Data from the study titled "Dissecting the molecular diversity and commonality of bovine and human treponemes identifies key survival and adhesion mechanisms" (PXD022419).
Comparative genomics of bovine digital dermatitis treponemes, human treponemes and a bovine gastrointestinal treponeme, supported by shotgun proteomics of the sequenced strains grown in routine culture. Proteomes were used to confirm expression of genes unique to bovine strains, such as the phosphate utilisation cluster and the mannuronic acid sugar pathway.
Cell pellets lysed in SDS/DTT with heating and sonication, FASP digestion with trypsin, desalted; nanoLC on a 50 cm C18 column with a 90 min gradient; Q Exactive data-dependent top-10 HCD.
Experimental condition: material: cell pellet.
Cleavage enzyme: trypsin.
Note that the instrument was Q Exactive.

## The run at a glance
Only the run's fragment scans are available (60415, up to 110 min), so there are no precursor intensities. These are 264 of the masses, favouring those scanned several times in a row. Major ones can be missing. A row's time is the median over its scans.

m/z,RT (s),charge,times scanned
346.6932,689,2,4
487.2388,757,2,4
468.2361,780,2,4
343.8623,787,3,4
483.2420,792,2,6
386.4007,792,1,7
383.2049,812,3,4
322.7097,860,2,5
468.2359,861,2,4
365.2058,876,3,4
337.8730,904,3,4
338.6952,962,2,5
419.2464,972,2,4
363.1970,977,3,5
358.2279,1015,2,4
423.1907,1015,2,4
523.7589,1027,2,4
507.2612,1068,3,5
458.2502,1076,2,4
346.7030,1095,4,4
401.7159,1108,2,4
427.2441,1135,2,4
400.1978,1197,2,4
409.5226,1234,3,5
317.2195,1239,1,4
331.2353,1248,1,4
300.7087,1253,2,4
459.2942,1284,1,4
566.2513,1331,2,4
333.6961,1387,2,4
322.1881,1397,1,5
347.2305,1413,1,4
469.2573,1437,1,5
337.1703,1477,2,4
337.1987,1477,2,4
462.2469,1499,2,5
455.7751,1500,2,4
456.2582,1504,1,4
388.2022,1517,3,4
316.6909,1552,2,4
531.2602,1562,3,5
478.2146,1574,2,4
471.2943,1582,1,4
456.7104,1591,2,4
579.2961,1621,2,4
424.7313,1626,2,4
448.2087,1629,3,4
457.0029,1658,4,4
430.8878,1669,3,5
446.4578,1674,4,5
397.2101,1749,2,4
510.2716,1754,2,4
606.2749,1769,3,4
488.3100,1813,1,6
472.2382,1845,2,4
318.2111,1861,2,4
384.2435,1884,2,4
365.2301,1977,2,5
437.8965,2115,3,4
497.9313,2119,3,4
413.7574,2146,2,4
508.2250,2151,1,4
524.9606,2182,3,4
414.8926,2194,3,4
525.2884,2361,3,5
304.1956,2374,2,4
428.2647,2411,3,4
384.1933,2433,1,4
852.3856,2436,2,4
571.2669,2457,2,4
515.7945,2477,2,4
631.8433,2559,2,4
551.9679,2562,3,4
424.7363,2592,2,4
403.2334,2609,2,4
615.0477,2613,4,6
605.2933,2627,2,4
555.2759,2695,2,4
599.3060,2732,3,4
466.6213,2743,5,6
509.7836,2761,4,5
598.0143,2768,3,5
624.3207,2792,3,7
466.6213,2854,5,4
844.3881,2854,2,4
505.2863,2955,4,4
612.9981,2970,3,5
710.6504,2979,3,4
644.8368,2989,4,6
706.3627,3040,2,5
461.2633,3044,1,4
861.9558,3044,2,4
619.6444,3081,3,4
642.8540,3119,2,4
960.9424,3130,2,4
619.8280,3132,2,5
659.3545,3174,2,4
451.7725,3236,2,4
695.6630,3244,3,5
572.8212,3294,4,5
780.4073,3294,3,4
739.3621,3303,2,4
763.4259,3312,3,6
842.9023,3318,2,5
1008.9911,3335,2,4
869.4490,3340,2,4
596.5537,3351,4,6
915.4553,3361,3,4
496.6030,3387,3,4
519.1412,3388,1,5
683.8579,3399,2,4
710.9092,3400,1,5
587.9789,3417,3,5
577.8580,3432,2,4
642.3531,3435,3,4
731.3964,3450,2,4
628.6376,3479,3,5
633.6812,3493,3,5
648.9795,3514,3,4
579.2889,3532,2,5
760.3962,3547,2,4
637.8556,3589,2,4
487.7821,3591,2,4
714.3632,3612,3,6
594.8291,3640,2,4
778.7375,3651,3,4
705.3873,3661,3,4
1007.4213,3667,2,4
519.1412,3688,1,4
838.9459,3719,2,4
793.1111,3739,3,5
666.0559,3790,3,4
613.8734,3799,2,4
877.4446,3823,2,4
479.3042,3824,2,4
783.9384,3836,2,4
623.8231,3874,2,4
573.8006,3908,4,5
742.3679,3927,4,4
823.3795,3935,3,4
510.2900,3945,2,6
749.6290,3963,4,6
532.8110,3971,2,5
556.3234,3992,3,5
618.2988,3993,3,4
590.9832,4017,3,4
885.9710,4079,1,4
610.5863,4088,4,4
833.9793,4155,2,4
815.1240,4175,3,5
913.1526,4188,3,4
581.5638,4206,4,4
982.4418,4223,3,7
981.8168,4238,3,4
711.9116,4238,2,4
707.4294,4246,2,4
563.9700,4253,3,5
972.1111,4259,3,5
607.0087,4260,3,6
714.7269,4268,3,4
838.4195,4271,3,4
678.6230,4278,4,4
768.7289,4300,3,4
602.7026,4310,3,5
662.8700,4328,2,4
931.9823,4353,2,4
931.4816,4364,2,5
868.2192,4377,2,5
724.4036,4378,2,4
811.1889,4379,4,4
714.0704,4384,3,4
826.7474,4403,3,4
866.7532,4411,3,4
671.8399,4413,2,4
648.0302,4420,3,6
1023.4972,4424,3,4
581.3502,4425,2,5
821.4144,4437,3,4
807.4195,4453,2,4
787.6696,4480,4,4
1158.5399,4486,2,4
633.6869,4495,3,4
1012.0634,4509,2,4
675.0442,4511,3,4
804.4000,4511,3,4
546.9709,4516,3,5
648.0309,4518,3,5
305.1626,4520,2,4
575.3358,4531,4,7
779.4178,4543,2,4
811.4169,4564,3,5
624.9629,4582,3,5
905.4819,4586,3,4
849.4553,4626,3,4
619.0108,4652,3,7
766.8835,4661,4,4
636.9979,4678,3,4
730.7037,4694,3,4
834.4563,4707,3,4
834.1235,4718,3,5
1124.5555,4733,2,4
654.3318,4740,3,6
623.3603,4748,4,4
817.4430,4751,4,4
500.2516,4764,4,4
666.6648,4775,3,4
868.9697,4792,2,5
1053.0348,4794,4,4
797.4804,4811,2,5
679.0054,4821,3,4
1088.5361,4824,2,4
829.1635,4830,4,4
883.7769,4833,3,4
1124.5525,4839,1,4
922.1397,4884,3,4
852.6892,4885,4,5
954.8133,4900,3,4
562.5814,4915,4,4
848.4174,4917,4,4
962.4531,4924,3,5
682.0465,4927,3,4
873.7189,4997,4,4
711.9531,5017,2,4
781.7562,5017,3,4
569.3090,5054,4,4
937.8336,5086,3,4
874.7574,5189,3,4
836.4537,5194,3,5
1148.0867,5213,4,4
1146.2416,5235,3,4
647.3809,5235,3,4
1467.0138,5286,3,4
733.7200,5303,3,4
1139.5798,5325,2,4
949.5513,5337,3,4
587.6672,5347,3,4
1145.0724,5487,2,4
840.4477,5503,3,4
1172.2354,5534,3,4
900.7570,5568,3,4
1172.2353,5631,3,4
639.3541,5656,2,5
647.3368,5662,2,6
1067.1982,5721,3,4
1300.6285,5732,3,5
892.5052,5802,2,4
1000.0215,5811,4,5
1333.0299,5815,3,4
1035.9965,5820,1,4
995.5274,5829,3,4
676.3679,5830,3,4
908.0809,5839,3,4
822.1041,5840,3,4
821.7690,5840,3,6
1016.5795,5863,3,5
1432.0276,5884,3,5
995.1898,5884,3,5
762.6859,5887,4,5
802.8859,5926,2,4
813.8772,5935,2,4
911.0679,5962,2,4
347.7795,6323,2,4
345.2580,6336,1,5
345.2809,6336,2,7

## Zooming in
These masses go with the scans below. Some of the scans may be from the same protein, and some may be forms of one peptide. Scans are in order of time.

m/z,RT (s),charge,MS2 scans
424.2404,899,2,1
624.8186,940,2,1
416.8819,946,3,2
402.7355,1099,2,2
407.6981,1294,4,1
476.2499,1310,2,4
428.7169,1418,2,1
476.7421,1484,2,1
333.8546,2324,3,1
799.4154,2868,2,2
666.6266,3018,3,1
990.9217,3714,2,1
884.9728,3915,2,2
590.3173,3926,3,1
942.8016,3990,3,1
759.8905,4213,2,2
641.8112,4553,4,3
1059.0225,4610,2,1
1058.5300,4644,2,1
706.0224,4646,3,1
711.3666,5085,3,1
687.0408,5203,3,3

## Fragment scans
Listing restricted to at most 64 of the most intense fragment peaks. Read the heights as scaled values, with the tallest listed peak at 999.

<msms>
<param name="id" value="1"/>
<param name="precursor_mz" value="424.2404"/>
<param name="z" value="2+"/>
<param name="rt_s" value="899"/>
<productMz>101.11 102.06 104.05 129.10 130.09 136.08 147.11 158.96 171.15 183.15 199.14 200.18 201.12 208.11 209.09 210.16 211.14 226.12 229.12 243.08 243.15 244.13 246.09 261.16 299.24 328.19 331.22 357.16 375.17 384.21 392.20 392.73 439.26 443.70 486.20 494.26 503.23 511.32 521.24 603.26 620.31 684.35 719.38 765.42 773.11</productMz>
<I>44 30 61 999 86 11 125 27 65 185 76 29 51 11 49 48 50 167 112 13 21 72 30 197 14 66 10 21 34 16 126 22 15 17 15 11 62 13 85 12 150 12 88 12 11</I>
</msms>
Proposed peptides:
  KVVEMNK	high
From: Small ribosomal subunit protein uS19 (rpsS, A0A0B7H047, Treponema phagedenis)
Explained peaks:
m/z 129.10: y1-H2O
m/z 261.16: y2
m/z 620.31: y5
m/z 392.20: y3
m/z 147.11: y1
m/z 719.38: y6
m/z 130.09: y1-NH3
m/z 521.24: y4
m/z 244.13: y2-NH3
m/z 328.19: internal VVE
m/z 503.23: y4-H2O
m/z 104.05: imm(M)
m/z 211.14: b2-NH3
m/z 210.16: b2-H2O
m/z 101.11: a1
m/z 375.17: y3-NH3
m/z 102.06: imm(E)
m/z 200.18: a2
m/z 243.15: y2-H2O
m/z 439.26: b4-NH3
m/z 299.24: a3
m/z 684.35: b6-NH3

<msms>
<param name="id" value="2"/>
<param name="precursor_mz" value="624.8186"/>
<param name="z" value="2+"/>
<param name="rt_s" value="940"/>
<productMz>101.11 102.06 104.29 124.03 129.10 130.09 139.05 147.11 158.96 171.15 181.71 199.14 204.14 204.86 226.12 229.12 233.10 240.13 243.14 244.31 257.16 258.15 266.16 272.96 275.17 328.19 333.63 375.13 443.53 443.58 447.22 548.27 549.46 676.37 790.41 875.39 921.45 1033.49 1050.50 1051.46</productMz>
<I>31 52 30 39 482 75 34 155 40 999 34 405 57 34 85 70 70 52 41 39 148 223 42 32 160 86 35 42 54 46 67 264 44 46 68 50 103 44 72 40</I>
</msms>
Proposed peptides:
  VVEMNKTGDQK	high
From: Small ribosomal subunit protein uS19 (rpsS, A0A0B7H047, Treponema phagedenis)
Explained peaks:
m/z 171.15: a2
m/z 129.10: y1-H2O
m/z 199.14: b2
m/z 548.27: y5
m/z 258.15: y2-NH3
m/z 275.17: y2
m/z 147.11: y1
m/z 257.16: y2-H2O
m/z 921.45: y8
m/z 328.19: b3
m/z 130.09: y1-NH3
m/z 1050.50: y9
m/z 229.12: internal VE
m/z 790.41: y7
m/z 447.22: y4
m/z 102.06: imm(E)
m/z 676.37: y6
m/z 243.14: internal NK
m/z 101.11: imm(K)

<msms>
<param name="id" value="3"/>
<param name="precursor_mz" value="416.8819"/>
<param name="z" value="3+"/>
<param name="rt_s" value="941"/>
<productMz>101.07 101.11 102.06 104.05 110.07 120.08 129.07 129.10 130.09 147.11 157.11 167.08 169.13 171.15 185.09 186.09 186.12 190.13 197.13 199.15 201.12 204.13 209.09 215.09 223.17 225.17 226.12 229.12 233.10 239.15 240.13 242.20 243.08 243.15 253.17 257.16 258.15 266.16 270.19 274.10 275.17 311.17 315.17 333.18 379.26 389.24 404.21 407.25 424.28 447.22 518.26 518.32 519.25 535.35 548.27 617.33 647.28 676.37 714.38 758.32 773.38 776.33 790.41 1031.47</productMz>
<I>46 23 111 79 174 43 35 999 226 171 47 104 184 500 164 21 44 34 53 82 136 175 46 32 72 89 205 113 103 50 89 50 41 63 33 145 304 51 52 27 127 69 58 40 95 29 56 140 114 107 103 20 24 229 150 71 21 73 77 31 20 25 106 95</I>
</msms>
The same neutral mass as scan 2, in a different charge state and at about the same time. Shared peaks include scan 2's b2, y1, y2, y4, y5, y6 and y7.
Proposed peptides:
  VVEMNKTGDQK	high
From: Small ribosomal subunit protein uS19 (rpsS, A0A0B7H047, Treponema phagedenis)
Explained peaks:
m/z 129.10: y1-H2O
m/z 171.15: a2
m/z 258.15: y2-NH3
m/z 130.09: y1-NH3
m/z 147.11: y1
m/z 548.27: y5
m/z 257.16: y2-H2O
m/z 275.17: y2
m/z 102.06: imm(E)
m/z 447.22: y4
m/z 790.41: y7
m/z 199.15: b2
m/z 104.05: imm(M)
m/z 676.37: y6
m/z 101.07: imm(Q)
m/z 274.10: internal TGD
m/z 101.11: imm(K)
m/z 773.38: y7-NH3
Apparently also in the isolation window: RIHKPVNAEGK, charge 3, m/z 416.91; its peaks: y2 204.13, b2 270.19, y3 333.18, y4 404.21, b3 407.25, y5 518.26, b4 535.35, y6 617.33, y7 714.38

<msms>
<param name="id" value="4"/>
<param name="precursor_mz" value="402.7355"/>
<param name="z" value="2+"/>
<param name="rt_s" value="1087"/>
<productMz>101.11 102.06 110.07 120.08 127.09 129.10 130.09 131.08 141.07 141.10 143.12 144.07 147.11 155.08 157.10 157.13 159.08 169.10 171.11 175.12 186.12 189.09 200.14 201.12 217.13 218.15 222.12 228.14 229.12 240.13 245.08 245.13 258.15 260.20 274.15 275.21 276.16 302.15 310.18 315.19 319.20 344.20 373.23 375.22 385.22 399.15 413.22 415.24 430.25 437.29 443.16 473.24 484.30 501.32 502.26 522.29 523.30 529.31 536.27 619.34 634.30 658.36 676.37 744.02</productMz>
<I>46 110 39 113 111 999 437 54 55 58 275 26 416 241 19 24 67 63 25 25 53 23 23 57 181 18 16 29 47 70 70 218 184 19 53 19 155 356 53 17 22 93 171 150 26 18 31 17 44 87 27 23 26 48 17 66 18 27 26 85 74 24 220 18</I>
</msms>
Proposed peptides:
  KGPFVEK	high
From: Small ribosomal subunit protein uS19 (rpsS, A0A0B7H047, Treponema phagedenis)
Explained peaks:
m/z 129.10: y1-H2O
m/z 130.09: y1-NH3
m/z 147.11: y1
m/z 302.15: internal GPF
m/z 676.37: y6
m/z 258.15: y2-H2O
m/z 276.16: y2
m/z 375.22: y3
m/z 120.08: imm(F)
m/z 102.06: imm(E)
m/z 344.20: internal PFV
m/z 619.34: y5
m/z 522.29: y4
m/z 169.10: b2-NH3
m/z 186.12: b2
m/z 310.18: y5++
m/z 501.32: a5
m/z 101.11: a1
m/z 430.25: b4
m/z 413.22: b4-NH3
m/z 529.31: b5
m/z 658.36: b6
m/z 473.24: internal PFVE

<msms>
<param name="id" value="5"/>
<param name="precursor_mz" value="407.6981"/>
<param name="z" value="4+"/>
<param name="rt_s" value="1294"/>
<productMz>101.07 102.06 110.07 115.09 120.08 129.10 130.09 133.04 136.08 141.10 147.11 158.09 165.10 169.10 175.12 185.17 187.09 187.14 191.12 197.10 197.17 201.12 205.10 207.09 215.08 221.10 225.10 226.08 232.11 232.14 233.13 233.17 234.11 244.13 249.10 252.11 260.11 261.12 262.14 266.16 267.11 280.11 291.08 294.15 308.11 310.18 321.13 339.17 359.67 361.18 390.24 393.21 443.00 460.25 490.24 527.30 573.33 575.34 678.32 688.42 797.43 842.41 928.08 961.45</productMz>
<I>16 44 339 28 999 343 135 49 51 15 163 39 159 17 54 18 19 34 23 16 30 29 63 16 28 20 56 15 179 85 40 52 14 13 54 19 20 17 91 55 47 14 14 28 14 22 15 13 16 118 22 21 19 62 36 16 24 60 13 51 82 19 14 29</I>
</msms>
Proposed peptides:
  LFC[+57.0215]VEHNNSHKDK	high
From: NAD-dependent epimerase/dehydratase domain-containing protein (TPHV1_10084, A0A0B7GUQ1, Treponema phagedenis)
Explained peaks:
m/z 120.08: imm(F)
m/z 129.10: y1-H2O
m/z 110.07: imm(H)
m/z 232.11: internal C[+57.0215]V-CO
m/z 147.11: y1
m/z 130.09: y1-NH3
m/z 262.14: y2
m/z 225.10: internal SH
m/z 266.16: internal HK
m/z 249.10: internal EH-H2O
m/z 233.17: a2
m/z 133.04: imm(C(cam))
m/z 267.11: internal EH
m/z 102.06: imm(E)
m/z 490.24: y8++
m/z 390.24: y3
m/z 260.11: internal C[+57.0215]V
m/z 252.11: internal HN
m/z 842.41: y7
m/z 207.09: internal SH-H2O
m/z 197.10: internal SH-CO
m/z 527.30: y4
m/z 280.11: internal FC[+57.0215]-CO
m/z 308.11: internal FC[+57.0215]
m/z 244.13: y2-H2O

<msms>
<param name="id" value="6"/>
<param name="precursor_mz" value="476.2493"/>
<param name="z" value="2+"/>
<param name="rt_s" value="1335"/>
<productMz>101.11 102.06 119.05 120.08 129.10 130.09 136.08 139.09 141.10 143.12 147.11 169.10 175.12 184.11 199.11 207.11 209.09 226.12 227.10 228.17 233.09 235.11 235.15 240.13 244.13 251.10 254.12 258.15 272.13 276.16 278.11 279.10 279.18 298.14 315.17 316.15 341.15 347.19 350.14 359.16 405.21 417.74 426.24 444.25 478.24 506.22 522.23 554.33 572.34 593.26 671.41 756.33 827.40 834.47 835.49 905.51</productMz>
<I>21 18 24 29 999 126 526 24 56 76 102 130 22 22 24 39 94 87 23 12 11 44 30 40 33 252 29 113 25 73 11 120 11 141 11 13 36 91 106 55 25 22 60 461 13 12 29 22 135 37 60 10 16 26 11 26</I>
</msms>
Proposed peptides:
  AVYNVSNGK	low
  RTFEAAEK	very low
From: NAD-dependent epimerase/dehydratase domain-containing protein (TPHV1_10084, A0A0B7GUQ1, Treponema phagedenis), if the peptide is right
Explained peaks, taking the likeliest candidate:
m/z 129.10: y1-H2O
m/z 136.08: imm(Y)
m/z 130.09: y1-NH3
m/z 147.11: y1
m/z 143.12: a2
m/z 244.13: y5-NH3++
m/z 405.21: y4
m/z 101.11: imm(K)
Apparently also in the isolation window: DKDYAYVKPAEK, charge 3, m/z 476.25; its peaks: y2 276.16, y3 347.19, b3 359.16, y4 444.25, y5 572.34, y6 671.41, y7 834.47, y8 905.51

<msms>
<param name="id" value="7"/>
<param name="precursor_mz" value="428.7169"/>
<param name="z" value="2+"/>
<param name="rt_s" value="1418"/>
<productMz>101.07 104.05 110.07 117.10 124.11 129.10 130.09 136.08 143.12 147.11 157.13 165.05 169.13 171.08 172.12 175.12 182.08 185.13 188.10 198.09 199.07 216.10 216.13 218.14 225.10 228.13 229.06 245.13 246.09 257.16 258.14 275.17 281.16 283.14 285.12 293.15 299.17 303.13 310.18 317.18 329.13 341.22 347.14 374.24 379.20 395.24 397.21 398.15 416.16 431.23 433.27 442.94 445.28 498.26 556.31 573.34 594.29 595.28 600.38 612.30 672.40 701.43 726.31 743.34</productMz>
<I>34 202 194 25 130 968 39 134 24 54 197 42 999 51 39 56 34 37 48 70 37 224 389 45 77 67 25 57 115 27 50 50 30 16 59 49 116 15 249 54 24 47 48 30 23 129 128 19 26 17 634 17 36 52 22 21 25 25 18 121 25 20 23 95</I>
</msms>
Proposed peptides:
  IMNTSKY	high
From: NAD-dependent epimerase/dehydratase domain-containing protein (TPHV1_10084, A0A0B7GUQ1, Treponema phagedenis)
Explained peaks:
m/z 310.18: y2
m/z 104.05: imm(M)
m/z 136.08: imm(Y)
m/z 397.21: y3
m/z 612.30: y5
m/z 743.34: y6
m/z 245.13: b2
m/z 498.26: y4
m/z 293.15: y2-NH3
m/z 182.08: y1
m/z 594.29: y5-H2O
m/z 595.28: y5-NH3
m/z 726.31: y6-NH3
m/z 379.20: y3-H2O
Apparently also in the isolation window: AIVQAVQK, charge 2, m/z 428.77; its peaks: y1 147.11, b2 185.13, y2 275.17, y3 374.24, y4 445.28, y5 573.34, y6 672.40

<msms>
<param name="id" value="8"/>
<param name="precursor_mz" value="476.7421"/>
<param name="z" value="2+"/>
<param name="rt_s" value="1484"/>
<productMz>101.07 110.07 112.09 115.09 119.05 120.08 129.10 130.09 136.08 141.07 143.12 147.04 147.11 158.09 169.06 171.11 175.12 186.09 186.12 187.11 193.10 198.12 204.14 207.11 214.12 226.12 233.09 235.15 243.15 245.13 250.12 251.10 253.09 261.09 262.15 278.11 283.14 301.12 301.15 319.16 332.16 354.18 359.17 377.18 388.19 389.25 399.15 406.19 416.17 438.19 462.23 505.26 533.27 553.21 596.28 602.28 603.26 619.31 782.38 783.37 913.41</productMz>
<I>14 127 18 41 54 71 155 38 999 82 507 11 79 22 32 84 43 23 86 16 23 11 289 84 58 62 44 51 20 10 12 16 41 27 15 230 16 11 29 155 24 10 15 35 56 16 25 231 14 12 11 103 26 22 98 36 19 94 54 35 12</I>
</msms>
Proposed peptides:
  AVYNVSN[+0.9840]GK	high
From: NAD-dependent epimerase/dehydratase domain-containing protein (TPHV1_10084, A0A0B7GUQ1, Treponema phagedenis)
Explained peaks:
m/z 136.08: imm(Y)
m/z 143.12: a2
m/z 204.14: y2
m/z 406.19: y4
m/z 278.11: internal YN
m/z 319.16: y3
m/z 129.10: y1-H2O
m/z 505.26: y5
m/z 619.31: y6
m/z 186.12: y2-H2O
m/z 171.11: b2
m/z 147.11: y1
m/z 214.12: internal NV
m/z 388.19: y4-H2O
m/z 130.09: y1-NH3
m/z 602.28: y6-NH3
m/z 377.18: internal VYN
m/z 301.15: y6-H2O++
m/z 187.11: y2-NH3
m/z 250.12: internal YN-CO

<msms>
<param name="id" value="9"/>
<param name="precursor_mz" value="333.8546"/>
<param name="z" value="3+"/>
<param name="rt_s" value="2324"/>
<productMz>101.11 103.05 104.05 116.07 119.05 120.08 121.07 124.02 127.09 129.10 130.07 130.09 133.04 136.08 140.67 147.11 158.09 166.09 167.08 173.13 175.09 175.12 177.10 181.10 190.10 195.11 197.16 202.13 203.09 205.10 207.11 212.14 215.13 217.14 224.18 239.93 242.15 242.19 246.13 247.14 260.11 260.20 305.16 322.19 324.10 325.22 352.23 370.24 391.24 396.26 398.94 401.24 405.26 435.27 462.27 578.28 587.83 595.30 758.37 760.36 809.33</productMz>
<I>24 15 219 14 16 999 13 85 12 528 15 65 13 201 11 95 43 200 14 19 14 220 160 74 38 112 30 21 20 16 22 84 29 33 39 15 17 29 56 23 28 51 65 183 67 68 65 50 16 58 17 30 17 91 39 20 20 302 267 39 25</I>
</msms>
Proposed peptides:
  IKYC[+57.0215]IFR	high
From: NAD-dependent epimerase/dehydratase domain-containing protein (TPHV1_10084, A0A0B7GUQ1, Treponema phagedenis)
Explained peaks:
m/z 120.08: imm(F)
m/z 595.30: y4
m/z 758.37: y5
m/z 175.12: y1
m/z 136.08: imm(Y)
m/z 322.19: y2
m/z 435.27: y3
m/z 324.10: internal YC[+57.0215]
m/z 305.16: y2-NH3
m/z 158.09: y1-NH3
m/z 224.18: b2-H2O
m/z 242.19: b2
m/z 101.11: imm(K)
m/z 578.28: y4-NH3
m/z 405.26: b3
m/z 133.04: imm(C(cam))

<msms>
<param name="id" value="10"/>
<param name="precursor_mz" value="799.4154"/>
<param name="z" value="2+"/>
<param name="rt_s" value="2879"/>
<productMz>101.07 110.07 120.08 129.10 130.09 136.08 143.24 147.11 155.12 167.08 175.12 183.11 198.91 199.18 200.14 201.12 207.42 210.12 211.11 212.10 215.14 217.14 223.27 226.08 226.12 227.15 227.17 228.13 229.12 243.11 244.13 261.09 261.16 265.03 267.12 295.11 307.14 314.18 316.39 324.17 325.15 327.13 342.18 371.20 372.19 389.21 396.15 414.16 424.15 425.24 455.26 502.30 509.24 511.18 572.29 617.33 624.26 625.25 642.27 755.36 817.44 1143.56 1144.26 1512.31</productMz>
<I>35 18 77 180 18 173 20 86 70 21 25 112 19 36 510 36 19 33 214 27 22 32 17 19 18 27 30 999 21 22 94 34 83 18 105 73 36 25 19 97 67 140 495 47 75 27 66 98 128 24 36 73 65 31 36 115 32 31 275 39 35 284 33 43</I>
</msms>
Proposed peptides:
  NLNIPNDSIDIQNK	high
From: NAD-dependent epimerase/dehydratase domain-containing protein (TPHV1_10084, A0A0B7GUQ1, Treponema phagedenis)
Explained peaks:
m/z 228.13: b2
m/z 200.14: a2
m/z 342.18: b3
m/z 1143.56: y10
m/z 642.27: internal PNDSID
m/z 211.11: b2-NH3
m/z 129.10: y1-H2O
m/z 327.13: internal PND
m/z 617.33: y5
m/z 183.11: internal SI-H2O
m/z 414.16: internal PNDS
m/z 324.17: b3-H2O
m/z 244.13: y2-NH3
m/z 147.11: y1
m/z 261.16: y2
m/z 372.19: y3-NH3
m/z 502.30: y4
m/z 325.15: b3-NH3
m/z 371.20: y3-H2O
m/z 572.29: y10++
m/z 201.12: internal SI
m/z 455.26: b4
m/z 101.07: imm(Q)
m/z 817.44: y7
m/z 210.12: b2-H2O
m/z 389.21: y3
m/z 212.10: internal PN
m/z 314.18: a3
m/z 243.11: internal QN
m/z 229.12: internal ID
m/z 130.09: y1-NH3

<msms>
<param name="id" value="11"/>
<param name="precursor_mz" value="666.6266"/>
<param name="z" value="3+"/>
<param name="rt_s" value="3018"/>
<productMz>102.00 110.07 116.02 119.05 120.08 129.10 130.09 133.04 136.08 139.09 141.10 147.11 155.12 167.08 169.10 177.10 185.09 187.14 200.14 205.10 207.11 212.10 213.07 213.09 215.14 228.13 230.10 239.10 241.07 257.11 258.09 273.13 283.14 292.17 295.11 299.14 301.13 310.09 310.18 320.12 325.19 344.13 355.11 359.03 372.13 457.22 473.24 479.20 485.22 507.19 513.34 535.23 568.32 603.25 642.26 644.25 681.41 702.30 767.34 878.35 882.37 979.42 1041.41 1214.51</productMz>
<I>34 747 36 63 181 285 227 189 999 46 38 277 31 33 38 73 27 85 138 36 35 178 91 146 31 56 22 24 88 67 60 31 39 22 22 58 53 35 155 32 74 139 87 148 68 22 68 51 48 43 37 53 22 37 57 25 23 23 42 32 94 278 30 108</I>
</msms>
Proposed peptides:
  C[+57.0215]PNIYAYHPDMYYYK	high
From: NAD-dependent epimerase/dehydratase domain-containing protein (TPHV1_10084, A0A0B7GUQ1, Treponema phagedenis)
Explained peaks:
m/z 136.08: imm(Y)
m/z 110.07: imm(H)
m/z 129.10: y1-H2O
m/z 979.42: y7
m/z 147.11: y1
m/z 130.09: y1-NH3
m/z 133.04: a1
m/z 212.10: internal PN
m/z 310.18: y2
m/z 213.09: internal PD
m/z 344.13: internal PDM
m/z 200.14: internal NI-CO
m/z 355.11: b3-NH3
m/z 325.19: internal PNI
m/z 473.24: y3
m/z 372.13: b3
m/z 258.09: b2
m/z 228.13: internal NI
m/z 535.23: internal YAYH
m/z 301.13: internal YH
m/z 485.22: b4
m/z 507.19: internal PDMY
m/z 767.34: y5
m/z 273.13: internal YH-CO
m/z 185.09: internal PD-CO
m/z 702.30: b6-NH3
m/z 292.17: y2-H2O
m/z 295.11: internal MY
m/z 457.22: a4
m/z 230.10: a2

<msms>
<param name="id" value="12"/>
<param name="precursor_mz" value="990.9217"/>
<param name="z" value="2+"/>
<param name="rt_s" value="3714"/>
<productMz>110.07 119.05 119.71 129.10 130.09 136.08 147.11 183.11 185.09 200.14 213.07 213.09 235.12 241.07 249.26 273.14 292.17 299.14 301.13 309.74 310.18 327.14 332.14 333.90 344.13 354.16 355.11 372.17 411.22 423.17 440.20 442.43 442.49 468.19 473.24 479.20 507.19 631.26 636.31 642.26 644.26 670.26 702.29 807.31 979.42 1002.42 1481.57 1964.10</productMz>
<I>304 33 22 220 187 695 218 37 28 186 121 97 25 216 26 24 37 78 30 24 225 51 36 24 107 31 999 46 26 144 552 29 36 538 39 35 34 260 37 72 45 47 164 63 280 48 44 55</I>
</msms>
Relative to scan 11, this peptide measures about 17.03 Da lighter. Recurring here: that scan's y1, y2, y3 and y7. Moved by the same mass: scan 11's b2 to 241.07, b3 to 355.11, b4 to 468.19.
Proposed peptides:
  C[+39.9949]PNIYAYHPDMYYYK	medium
From: NAD-dependent epimerase/dehydratase domain-containing protein (TPHV1_10084, A0A0B7GUQ1, Treponema phagedenis), if the peptide is right
Explained peaks:
m/z 355.11: b3
m/z 136.08: imm(Y)
m/z 440.20: a4
m/z 468.19: b4
m/z 110.07: imm(H)
m/z 979.42: y7
m/z 631.26: b5
m/z 310.18: y2
m/z 129.10: y1-H2O
m/z 147.11: y1
m/z 241.07: b2
m/z 130.09: y1-NH3
m/z 702.29: b6
m/z 213.07: a2
m/z 344.13: internal PDM
m/z 213.09: internal PD
m/z 299.14: internal YY-CO
m/z 327.14: internal YY
m/z 1002.42: b8
m/z 670.26: internal PDMYY
m/z 372.17: internal AYH
m/z 473.24: y3
m/z 292.17: y2-H2O
m/z 636.31: y4
m/z 301.13: internal YH
m/z 185.09: internal PD-CO
m/z 235.12: internal HP
m/z 273.14: internal YH-CO

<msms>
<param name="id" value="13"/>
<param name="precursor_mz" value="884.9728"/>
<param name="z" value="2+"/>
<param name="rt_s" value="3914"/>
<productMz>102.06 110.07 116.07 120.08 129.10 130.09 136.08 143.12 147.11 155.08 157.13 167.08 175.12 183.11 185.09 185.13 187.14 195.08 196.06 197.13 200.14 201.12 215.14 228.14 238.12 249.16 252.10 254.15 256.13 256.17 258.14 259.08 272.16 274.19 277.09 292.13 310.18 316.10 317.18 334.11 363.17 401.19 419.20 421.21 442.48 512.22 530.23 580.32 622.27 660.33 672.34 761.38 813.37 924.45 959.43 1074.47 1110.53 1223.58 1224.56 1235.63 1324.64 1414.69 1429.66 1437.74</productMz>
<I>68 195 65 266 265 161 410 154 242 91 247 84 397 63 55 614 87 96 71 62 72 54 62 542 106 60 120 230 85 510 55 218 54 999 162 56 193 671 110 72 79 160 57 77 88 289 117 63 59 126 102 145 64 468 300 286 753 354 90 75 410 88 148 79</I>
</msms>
Proposed peptides:
  LAAVSLLEHYYQAYK	fairly high
From: NAD-dependent epimerase/dehydratase domain-containing protein (TPHV1_10084, A0A0B7GUQ1, Treponema phagedenis)
Explained peaks:
m/z 185.13: b2
m/z 256.17: b3
m/z 136.08: imm(Y)
m/z 129.10: y1-H2O
m/z 157.13: a2
m/z 147.11: y1
m/z 110.07: imm(H)
m/z 310.18: y2
m/z 130.09: y1-NH3
m/z 672.34: y5
m/z 1414.69: y11
m/z 363.17: internal YQA
m/z 102.06: imm(E)
m/z 258.14: internal AVS
Apparently also in the isolation window: EM[+15.9949]GLTIWYTAAEDVR, charge 2, m/z 885.93; its peaks: y1 175.12, y2 274.19, b2 277.09, b3 334.11, y6 660.33, y7 761.38, y8 924.45, y9 1110.53, y12 1437.74

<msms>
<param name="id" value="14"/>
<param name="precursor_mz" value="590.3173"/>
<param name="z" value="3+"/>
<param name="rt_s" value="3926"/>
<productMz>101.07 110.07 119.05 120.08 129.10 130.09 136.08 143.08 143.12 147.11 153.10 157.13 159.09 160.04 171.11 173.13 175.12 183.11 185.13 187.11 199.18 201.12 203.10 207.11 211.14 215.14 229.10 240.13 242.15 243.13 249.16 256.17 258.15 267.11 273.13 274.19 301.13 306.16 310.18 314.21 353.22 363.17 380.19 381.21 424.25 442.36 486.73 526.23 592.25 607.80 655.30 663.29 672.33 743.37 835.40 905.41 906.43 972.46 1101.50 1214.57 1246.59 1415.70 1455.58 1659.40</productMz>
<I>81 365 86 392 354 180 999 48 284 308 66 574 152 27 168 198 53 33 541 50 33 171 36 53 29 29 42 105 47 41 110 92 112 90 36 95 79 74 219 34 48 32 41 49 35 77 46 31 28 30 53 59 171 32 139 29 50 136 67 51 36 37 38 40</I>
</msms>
Same neutral mass as scan 13, at another charge and at about the same time. Recurring here: that scan's b2, b3, y1, y2 and y5.
Proposed peptides:
  LAAVSLLEHYYQAYK	high
From: NAD-dependent epimerase/dehydratase domain-containing protein (TPHV1_10084, A0A0B7GUQ1, Treponema phagedenis)
Explained peaks:
m/z 136.08: imm(Y)
m/z 157.13: a2
m/z 185.13: b2
m/z 110.07: imm(H)
m/z 129.10: y1-H2O
m/z 147.11: y1
m/z 143.12: internal AV-CO
m/z 310.18: y2
m/z 173.13: internal SL-CO
m/z 130.09: y1-NH3
m/z 201.12: internal SL
m/z 672.33: y5
m/z 171.11: internal AV
m/z 835.40: y6
m/z 972.46: y7
m/z 258.15: internal AVS
m/z 240.13: internal AVS-H2O
m/z 256.17: b3
m/z 267.11: internal EH
m/z 101.07: imm(Q)
m/z 301.13: internal HY
m/z 1101.50: y8
m/z 1214.57: y9
m/z 187.11: internal VS
m/z 381.21: y3
m/z 143.08: internal AA
m/z 242.15: internal AAV
m/z 486.73: y7++
m/z 243.13: internal LE
m/z 380.19: internal LEH
m/z 273.13: internal HY-CO
m/z 424.25: b5-H2O
m/z 314.21: internal SLL
m/z 183.11: internal SL-H2O
m/z 363.17: internal YQA
m/z 526.23: internal YYQA
m/z 607.80: y9++
m/z 215.14: internal LE-CO
m/z 592.25: internal HYYQ

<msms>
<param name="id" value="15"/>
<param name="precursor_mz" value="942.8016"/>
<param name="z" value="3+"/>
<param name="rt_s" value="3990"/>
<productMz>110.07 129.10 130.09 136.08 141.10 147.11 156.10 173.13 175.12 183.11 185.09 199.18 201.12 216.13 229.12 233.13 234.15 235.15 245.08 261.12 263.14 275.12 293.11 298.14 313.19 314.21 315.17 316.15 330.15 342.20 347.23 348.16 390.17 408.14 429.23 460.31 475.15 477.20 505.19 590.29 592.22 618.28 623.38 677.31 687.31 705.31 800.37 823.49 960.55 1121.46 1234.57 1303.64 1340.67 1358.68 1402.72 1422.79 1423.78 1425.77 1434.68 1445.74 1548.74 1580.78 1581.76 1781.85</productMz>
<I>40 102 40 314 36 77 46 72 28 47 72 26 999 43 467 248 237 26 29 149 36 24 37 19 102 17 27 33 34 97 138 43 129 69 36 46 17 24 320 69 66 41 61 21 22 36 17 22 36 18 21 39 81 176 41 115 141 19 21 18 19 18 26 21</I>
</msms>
Proposed peptides:
  DIISPYEDISLNYNNDHTVYIISK	high
From: NAD-dependent epimerase/dehydratase domain-containing protein (TPHV1_10084, A0A0B7GUQ1, Treponema phagedenis)
Explained peaks:
m/z 201.12: a2
m/z 229.12: b2
m/z 505.19: internal PYED
m/z 136.08: imm(Y)
m/z 233.13: internal PY-CO
m/z 234.15: y2
m/z 261.12: internal PY
m/z 347.23: y3
m/z 390.17: internal PYE
m/z 129.10: y1-H2O
m/z 342.20: b3
m/z 1340.67: b23++
m/z 147.11: y1
m/z 185.09: internal SP
m/z 408.14: internal YED
m/z 623.38: y5
m/z 460.31: y4
m/z 348.16: internal SPY
m/z 216.13: y2-H2O
m/z 618.28: internal PYEDI
m/z 110.07: imm(H)
m/z 130.09: y1-NH3
m/z 293.11: internal YE
m/z 429.23: b4
m/z 705.31: internal PYEDIS
m/z 263.14: internal VY
m/z 960.55: y8
m/z 330.15: internal SPY-H2O
m/z 316.15: internal DIS
m/z 245.08: internal ED
m/z 315.17: internal SLN
m/z 235.15: internal VY-CO
m/z 477.20: internal SPYE
m/z 823.49: y7
m/z 1234.57: y21-NH3++
m/z 298.14: internal DIS-H2O
m/z 1580.78: y13
m/z 314.21: a3
m/z 800.37: b7-H2O

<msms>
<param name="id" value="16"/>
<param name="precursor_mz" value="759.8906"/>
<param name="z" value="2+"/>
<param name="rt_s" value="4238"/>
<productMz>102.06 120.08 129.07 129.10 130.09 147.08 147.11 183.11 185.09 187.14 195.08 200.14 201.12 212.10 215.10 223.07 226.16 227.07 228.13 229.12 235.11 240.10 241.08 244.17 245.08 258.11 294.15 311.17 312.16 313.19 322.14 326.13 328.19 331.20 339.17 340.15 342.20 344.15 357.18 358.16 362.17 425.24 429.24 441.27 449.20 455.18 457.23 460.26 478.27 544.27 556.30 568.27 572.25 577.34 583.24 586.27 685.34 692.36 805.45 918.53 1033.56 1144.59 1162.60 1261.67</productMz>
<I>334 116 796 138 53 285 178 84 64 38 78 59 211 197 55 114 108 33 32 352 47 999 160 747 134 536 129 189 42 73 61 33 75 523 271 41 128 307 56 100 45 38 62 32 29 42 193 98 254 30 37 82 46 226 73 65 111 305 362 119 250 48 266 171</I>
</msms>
Proposed peptides:
  EQVEDIIDVFSPK	high
From: NAD-dependent epimerase/dehydratase domain-containing protein (TPHV1_10084, A0A0B7GUQ1, Treponema phagedenis)
Explained peaks:
m/z 240.10: b2-H2O
m/z 244.17: y2
m/z 258.11: b2
m/z 331.20: y3
m/z 805.45: y7
m/z 229.12: internal VE
m/z 102.06: a1
m/z 344.15: internal VED
m/z 692.36: y6
m/z 339.17: b3-H2O
m/z 1162.60: y10
m/z 478.27: y4
m/z 1033.56: y9
m/z 577.34: y5
m/z 201.12: internal VE-CO
m/z 457.23: internal VEDI
m/z 147.11: y1
m/z 1261.67: y11
m/z 241.08: b2-NH3
m/z 129.10: y1-H2O
m/z 245.08: internal ED
m/z 342.20: internal DII
m/z 918.53: y8
m/z 120.08: imm(F)
m/z 226.16: y2-H2O
m/z 358.16: internal EDI
m/z 460.26: y4-H2O
m/z 328.19: internal IDV
m/z 313.19: y3-H2O
m/z 583.24: b5-H2O
m/z 185.09: internal SP
m/z 200.14: internal QV-CO
m/z 357.18: b3
m/z 215.10: internal DV
m/z 130.09: y1-NH3
m/z 1144.59: y10-H2O
m/z 235.11: internal FS
m/z 362.17: internal DVF
m/z 340.15: b3-NH3
m/z 227.07: internal ED-H2O
m/z 326.13: internal VED-H2O
m/z 228.13: internal QV
m/z 441.27: internal IIDV
m/z 449.20: internal DVFS

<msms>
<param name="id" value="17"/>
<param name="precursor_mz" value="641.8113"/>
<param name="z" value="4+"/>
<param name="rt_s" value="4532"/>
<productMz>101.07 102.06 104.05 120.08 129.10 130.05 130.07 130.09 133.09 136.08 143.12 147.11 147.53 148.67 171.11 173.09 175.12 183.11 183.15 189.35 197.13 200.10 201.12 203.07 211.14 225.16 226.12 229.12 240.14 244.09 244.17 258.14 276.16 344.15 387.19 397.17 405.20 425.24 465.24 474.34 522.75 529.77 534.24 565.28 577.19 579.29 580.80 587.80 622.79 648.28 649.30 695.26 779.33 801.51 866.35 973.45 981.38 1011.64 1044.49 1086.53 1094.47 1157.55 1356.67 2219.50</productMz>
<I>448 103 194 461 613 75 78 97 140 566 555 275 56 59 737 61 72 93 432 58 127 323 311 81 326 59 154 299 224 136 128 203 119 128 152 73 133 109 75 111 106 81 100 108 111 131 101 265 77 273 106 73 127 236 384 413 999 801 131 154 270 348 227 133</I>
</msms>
Proposed peptides: no confident match
A peptide near this m/z would explain some peaks: DKEKEIDDLAQAIIDSMNEEEK, charge 4, m/z 641.56; its peaks: y1 147.11, y2 276.16, y4 534.24, y5 648.28, y6 779.33, y7 866.35, b8 973.45, y8 981.38, b9 1086.53, y9 1094.47, b12 1356.67

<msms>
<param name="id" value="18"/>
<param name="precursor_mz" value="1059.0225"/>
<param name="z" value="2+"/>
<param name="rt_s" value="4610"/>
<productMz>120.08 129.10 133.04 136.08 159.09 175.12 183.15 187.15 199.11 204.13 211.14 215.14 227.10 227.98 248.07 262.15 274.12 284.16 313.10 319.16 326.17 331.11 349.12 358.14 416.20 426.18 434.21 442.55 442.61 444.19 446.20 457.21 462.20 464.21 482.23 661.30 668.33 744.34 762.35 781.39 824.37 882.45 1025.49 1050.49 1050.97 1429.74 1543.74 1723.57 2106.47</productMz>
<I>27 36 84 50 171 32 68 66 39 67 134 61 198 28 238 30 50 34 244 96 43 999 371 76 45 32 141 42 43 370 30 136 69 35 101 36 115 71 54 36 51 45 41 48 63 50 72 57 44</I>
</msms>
Proposed peptides:
  C[+57.0215]STIIPEMVGFTISVYN[+0.9840]GK	high
From: Small ribosomal subunit protein uS19 (rpsS, A0A0B7H047, Treponema phagedenis)
Explained peaks:
m/z 331.11: b3-H2O
m/z 349.12: b3
m/z 444.19: b4-H2O
m/z 248.07: b2
m/z 227.10: internal PE
m/z 434.21: a4
m/z 457.21: internal PEMV
m/z 211.14: internal IP
m/z 668.33: y6
m/z 482.23: y4
m/z 319.16: y3
m/z 133.04: a1
m/z 358.14: internal PEM
m/z 462.20: b4
m/z 183.15: internal IP-CO
m/z 204.13: y2
m/z 187.15: internal TI-CO
m/z 215.14: internal TI
m/z 136.08: imm(Y)
m/z 1050.49: parent-NH3++
m/z 882.45: y8
m/z 199.11: internal PE-CO
m/z 661.30: internal PEMVGF
m/z 129.10: y1-H2O
m/z 464.21: y4-H2O
m/z 120.08: imm(F)

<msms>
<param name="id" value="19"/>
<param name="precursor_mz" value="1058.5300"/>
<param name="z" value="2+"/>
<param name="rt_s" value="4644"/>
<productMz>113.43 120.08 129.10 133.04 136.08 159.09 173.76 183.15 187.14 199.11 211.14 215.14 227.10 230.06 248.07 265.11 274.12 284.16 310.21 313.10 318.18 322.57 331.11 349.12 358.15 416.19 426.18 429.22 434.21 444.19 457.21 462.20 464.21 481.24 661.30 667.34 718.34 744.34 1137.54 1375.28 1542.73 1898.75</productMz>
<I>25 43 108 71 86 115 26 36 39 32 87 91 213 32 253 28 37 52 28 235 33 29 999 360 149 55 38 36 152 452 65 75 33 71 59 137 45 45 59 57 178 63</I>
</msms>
Relative to scan 18, this peptide measures about 0.99 Da lighter. The peaks in common include that scan's b2, b3 and b4. Moved by the same mass: scan 18's y3 to 318.18, y4 to 481.24, y6 to 667.34.
Proposed peptides:
  C[+57.0215]STIIPEMVGFTISVYNGK	fairly high
From: Small ribosomal subunit protein uS19 (rpsS, A0A0B7H047, Treponema phagedenis)
Explained peaks:
m/z 331.11: b3-H2O
m/z 444.19: b4-H2O
m/z 349.12: b3
m/z 248.07: b2
m/z 227.10: internal PE
m/z 434.21: a4
m/z 358.15: internal PEM
m/z 667.34: y6
m/z 129.10: y1-H2O
m/z 215.14: internal TI
m/z 211.14: internal IP
m/z 136.08: imm(Y)
m/z 462.20: b4
m/z 133.04: a1
m/z 481.24: y4
m/z 457.21: internal PEMV
m/z 120.08: imm(F)
m/z 187.14: internal TI-CO
m/z 183.15: internal IP-CO
m/z 318.18: y3
m/z 464.21: y4-NH3
m/z 230.06: b2-H2O
m/z 199.11: internal PE-CO

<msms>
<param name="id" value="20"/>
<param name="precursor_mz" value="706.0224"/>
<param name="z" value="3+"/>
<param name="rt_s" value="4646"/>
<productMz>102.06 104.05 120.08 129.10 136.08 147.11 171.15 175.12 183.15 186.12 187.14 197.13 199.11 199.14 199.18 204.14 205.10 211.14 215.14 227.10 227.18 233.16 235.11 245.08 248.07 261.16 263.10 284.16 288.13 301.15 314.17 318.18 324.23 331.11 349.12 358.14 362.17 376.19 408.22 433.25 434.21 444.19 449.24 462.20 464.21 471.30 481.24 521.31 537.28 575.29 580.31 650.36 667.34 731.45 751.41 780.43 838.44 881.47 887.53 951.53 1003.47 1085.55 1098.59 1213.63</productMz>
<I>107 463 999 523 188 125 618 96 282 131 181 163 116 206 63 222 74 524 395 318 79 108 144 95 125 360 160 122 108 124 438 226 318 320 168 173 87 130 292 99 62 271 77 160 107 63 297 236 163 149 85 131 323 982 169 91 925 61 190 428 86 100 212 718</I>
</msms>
The same neutral mass as scan 19, at another charge and at about the same time. Shared peaks include that scan's b2, b3, b4, y3, y4 and y6.
Proposed peptides:
  C[+57.0215]STIIPEMVGFTISVYNGK	high
From: Small ribosomal subunit protein uS19 (rpsS, A0A0B7H047, Treponema phagedenis)
Explained peaks:
m/z 120.08: imm(F)
m/z 129.10: y1-H2O
m/z 104.05: imm(M)
m/z 667.34: y6
m/z 331.11: b3-H2O
m/z 324.23: internal IIP
m/z 481.24: y4
m/z 444.19: b4-H2O
m/z 318.18: y3
m/z 204.14: y2
m/z 136.08: imm(Y)
m/z 358.14: internal PEM
m/z 349.12: b3
m/z 462.20: b4
m/z 575.29: b5
m/z 186.12: y2-H2O
m/z 248.07: b2
m/z 147.11: y1
m/z 301.15: y3-NH3
m/z 102.06: imm(E)
m/z 464.21: y4-NH3
m/z 780.43: y7
m/z 580.31: y5
m/z 449.24: internal FTIS
m/z 434.21: a4
m/z 881.47: y8
Apparently also in the isolation window: VVDFLSTLFQSR, charge 2, m/z 706.39; its peaks: y1 175.12, b2 199.14, b3 314.17, y4 537.28, y6 751.41, y7 838.44, y8 951.53, y9 1098.59, y10 1213.63

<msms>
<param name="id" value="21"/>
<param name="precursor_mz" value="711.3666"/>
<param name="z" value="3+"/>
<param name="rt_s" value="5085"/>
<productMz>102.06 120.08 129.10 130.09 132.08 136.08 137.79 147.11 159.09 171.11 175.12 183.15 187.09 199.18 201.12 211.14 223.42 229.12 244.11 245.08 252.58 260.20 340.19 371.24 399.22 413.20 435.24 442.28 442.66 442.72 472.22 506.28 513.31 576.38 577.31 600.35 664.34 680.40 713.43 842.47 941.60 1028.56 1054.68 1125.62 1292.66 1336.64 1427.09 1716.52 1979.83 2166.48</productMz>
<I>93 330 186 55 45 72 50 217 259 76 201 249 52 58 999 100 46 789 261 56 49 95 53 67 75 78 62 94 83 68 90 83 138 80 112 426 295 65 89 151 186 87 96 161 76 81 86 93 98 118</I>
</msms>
Proposed peptides: none found

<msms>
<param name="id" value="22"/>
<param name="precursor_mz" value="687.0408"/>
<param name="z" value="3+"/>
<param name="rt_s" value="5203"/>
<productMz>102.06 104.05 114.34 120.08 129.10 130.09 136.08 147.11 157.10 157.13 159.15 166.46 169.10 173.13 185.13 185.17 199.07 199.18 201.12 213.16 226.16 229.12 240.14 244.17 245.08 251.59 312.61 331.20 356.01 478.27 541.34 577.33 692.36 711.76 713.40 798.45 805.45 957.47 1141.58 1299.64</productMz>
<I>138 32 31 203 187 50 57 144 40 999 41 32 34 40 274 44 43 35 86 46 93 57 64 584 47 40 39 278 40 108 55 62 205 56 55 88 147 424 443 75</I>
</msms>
Compared with scan 16, this peptide measures about 540.33 Da heavier. Shared peaks include scan 16's y1, y2, y3, y4, y5, y6 and y7. Shifted by that mass: scan 16's b2 to 798.45 (b7 here).
Proposed peptides:
  AISLREQVEDIIDVFSPK	high
From: NAD-dependent epimerase/dehydratase domain-containing protein (TPHV1_10084, A0A0B7GUQ1, Treponema phagedenis)
Explained peaks:
m/z 157.13: a2
m/z 244.17: y2
m/z 1141.58: b10
m/z 331.20: y3
m/z 185.13: b2
m/z 692.36: y6
m/z 120.08: imm(F)
m/z 129.10: y1-H2O
m/z 805.45: y7
m/z 147.11: y1
m/z 102.06: imm(E)
m/z 478.27: y4
m/z 226.16: y2-H2O
m/z 798.45: b7
m/z 201.12: internal IS
m/z 577.33: y5
m/z 229.12: internal VE
m/z 541.34: b5
m/z 130.09: y1-NH3
m/z 245.08: internal ED
m/z 173.13: internal IS-CO
m/z 157.10: y3-H2O++

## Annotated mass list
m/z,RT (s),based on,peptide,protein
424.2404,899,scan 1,KVVEMNK,rpsS
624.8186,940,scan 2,VVEMNKTGDQK,rpsS
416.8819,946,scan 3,VVEMNKTGDQK,rpsS
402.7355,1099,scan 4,KGPFVEK,rpsS
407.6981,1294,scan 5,LFC[+57.0215]VEHNNSHKDK,NAD-dependent epimerase/dehydratase domain-containing protein (A0A0B7GUQ1)
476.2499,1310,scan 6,AVYNVSNGK (uncertain),"NAD-dependent epimerase/dehydratase domain-containing protein (A0A0B7GUQ1), if the peptide is right"
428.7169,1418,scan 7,IMNTSKY,NAD-dependent epimerase/dehydratase domain-containing protein (A0A0B7GUQ1)
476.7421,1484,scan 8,AVYNVSN[+0.9840]GK,NAD-dependent epimerase/dehydratase domain-containing protein (A0A0B7GUQ1)
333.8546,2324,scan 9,IKYC[+57.0215]IFR,NAD-dependent epimerase/dehydratase domain-containing protein (A0A0B7GUQ1)
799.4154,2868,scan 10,NLNIPNDSIDIQNK,NAD-dependent epimerase/dehydratase domain-containing protein (A0A0B7GUQ1)
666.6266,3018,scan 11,C[+57.0215]PNIYAYHPDMYYYK,NAD-dependent epimerase/dehydratase domain-containing protein (A0A0B7GUQ1)
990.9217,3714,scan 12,C[+39.9949]PNIYAYHPDMYYYK (uncertain),"NAD-dependent epimerase/dehydratase domain-containing protein (A0A0B7GUQ1), if the peptide is right"
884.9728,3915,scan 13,LAAVSLLEHYYQAYK,NAD-dependent epimerase/dehydratase domain-containing protein (A0A0B7GUQ1)
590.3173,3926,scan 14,LAAVSLLEHYYQAYK,NAD-dependent epimerase/dehydratase domain-containing protein (A0A0B7GUQ1)
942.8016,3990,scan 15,DIISPYEDISLNYNNDHTVYIISK,NAD-dependent epimerase/dehydratase domain-containing protein (A0A0B7GUQ1)
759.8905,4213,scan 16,EQVEDIIDVFSPK,NAD-dependent epimerase/dehydratase domain-containing protein (A0A0B7GUQ1)
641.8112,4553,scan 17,not assigned,-
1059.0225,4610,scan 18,C[+57.0215]STIIPEMVGFTISVYN[+0.9840]GK,rpsS
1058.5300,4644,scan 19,C[+57.0215]STIIPEMVGFTISVYNGK,rpsS
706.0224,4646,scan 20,C[+57.0215]STIIPEMVGFTISVYNGK,rpsS
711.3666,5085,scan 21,not assigned,-
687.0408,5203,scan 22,AISLREQVEDIIDVFSPK,NAD-dependent epimerase/dehydratase domain-containing protein (A0A0B7GUQ1)

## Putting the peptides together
- Scans 1, 2, 3, 4, 18, 19 and 20: 4 peptides of Small ribosomal subunit protein uS19 (rpsS, A0A0B7H047, Treponema phagedenis). These scans cover residues 7-13, 18-29 and 40-58 of its 95 residues.
- Scans 5, 7, 8, 9, 10, 11, 13, 14, 15, 16 and 22: 10 peptides of NAD-dependent epimerase/dehydratase domain-containing protein (TPHV1_10084, A0A0B7GUQ1, Treponema phagedenis). These scans cover residues 28-40, 43-56, 129-189, 244-270 and 318-324 of its 324 residues. Scans 6 and 12 may belong here too.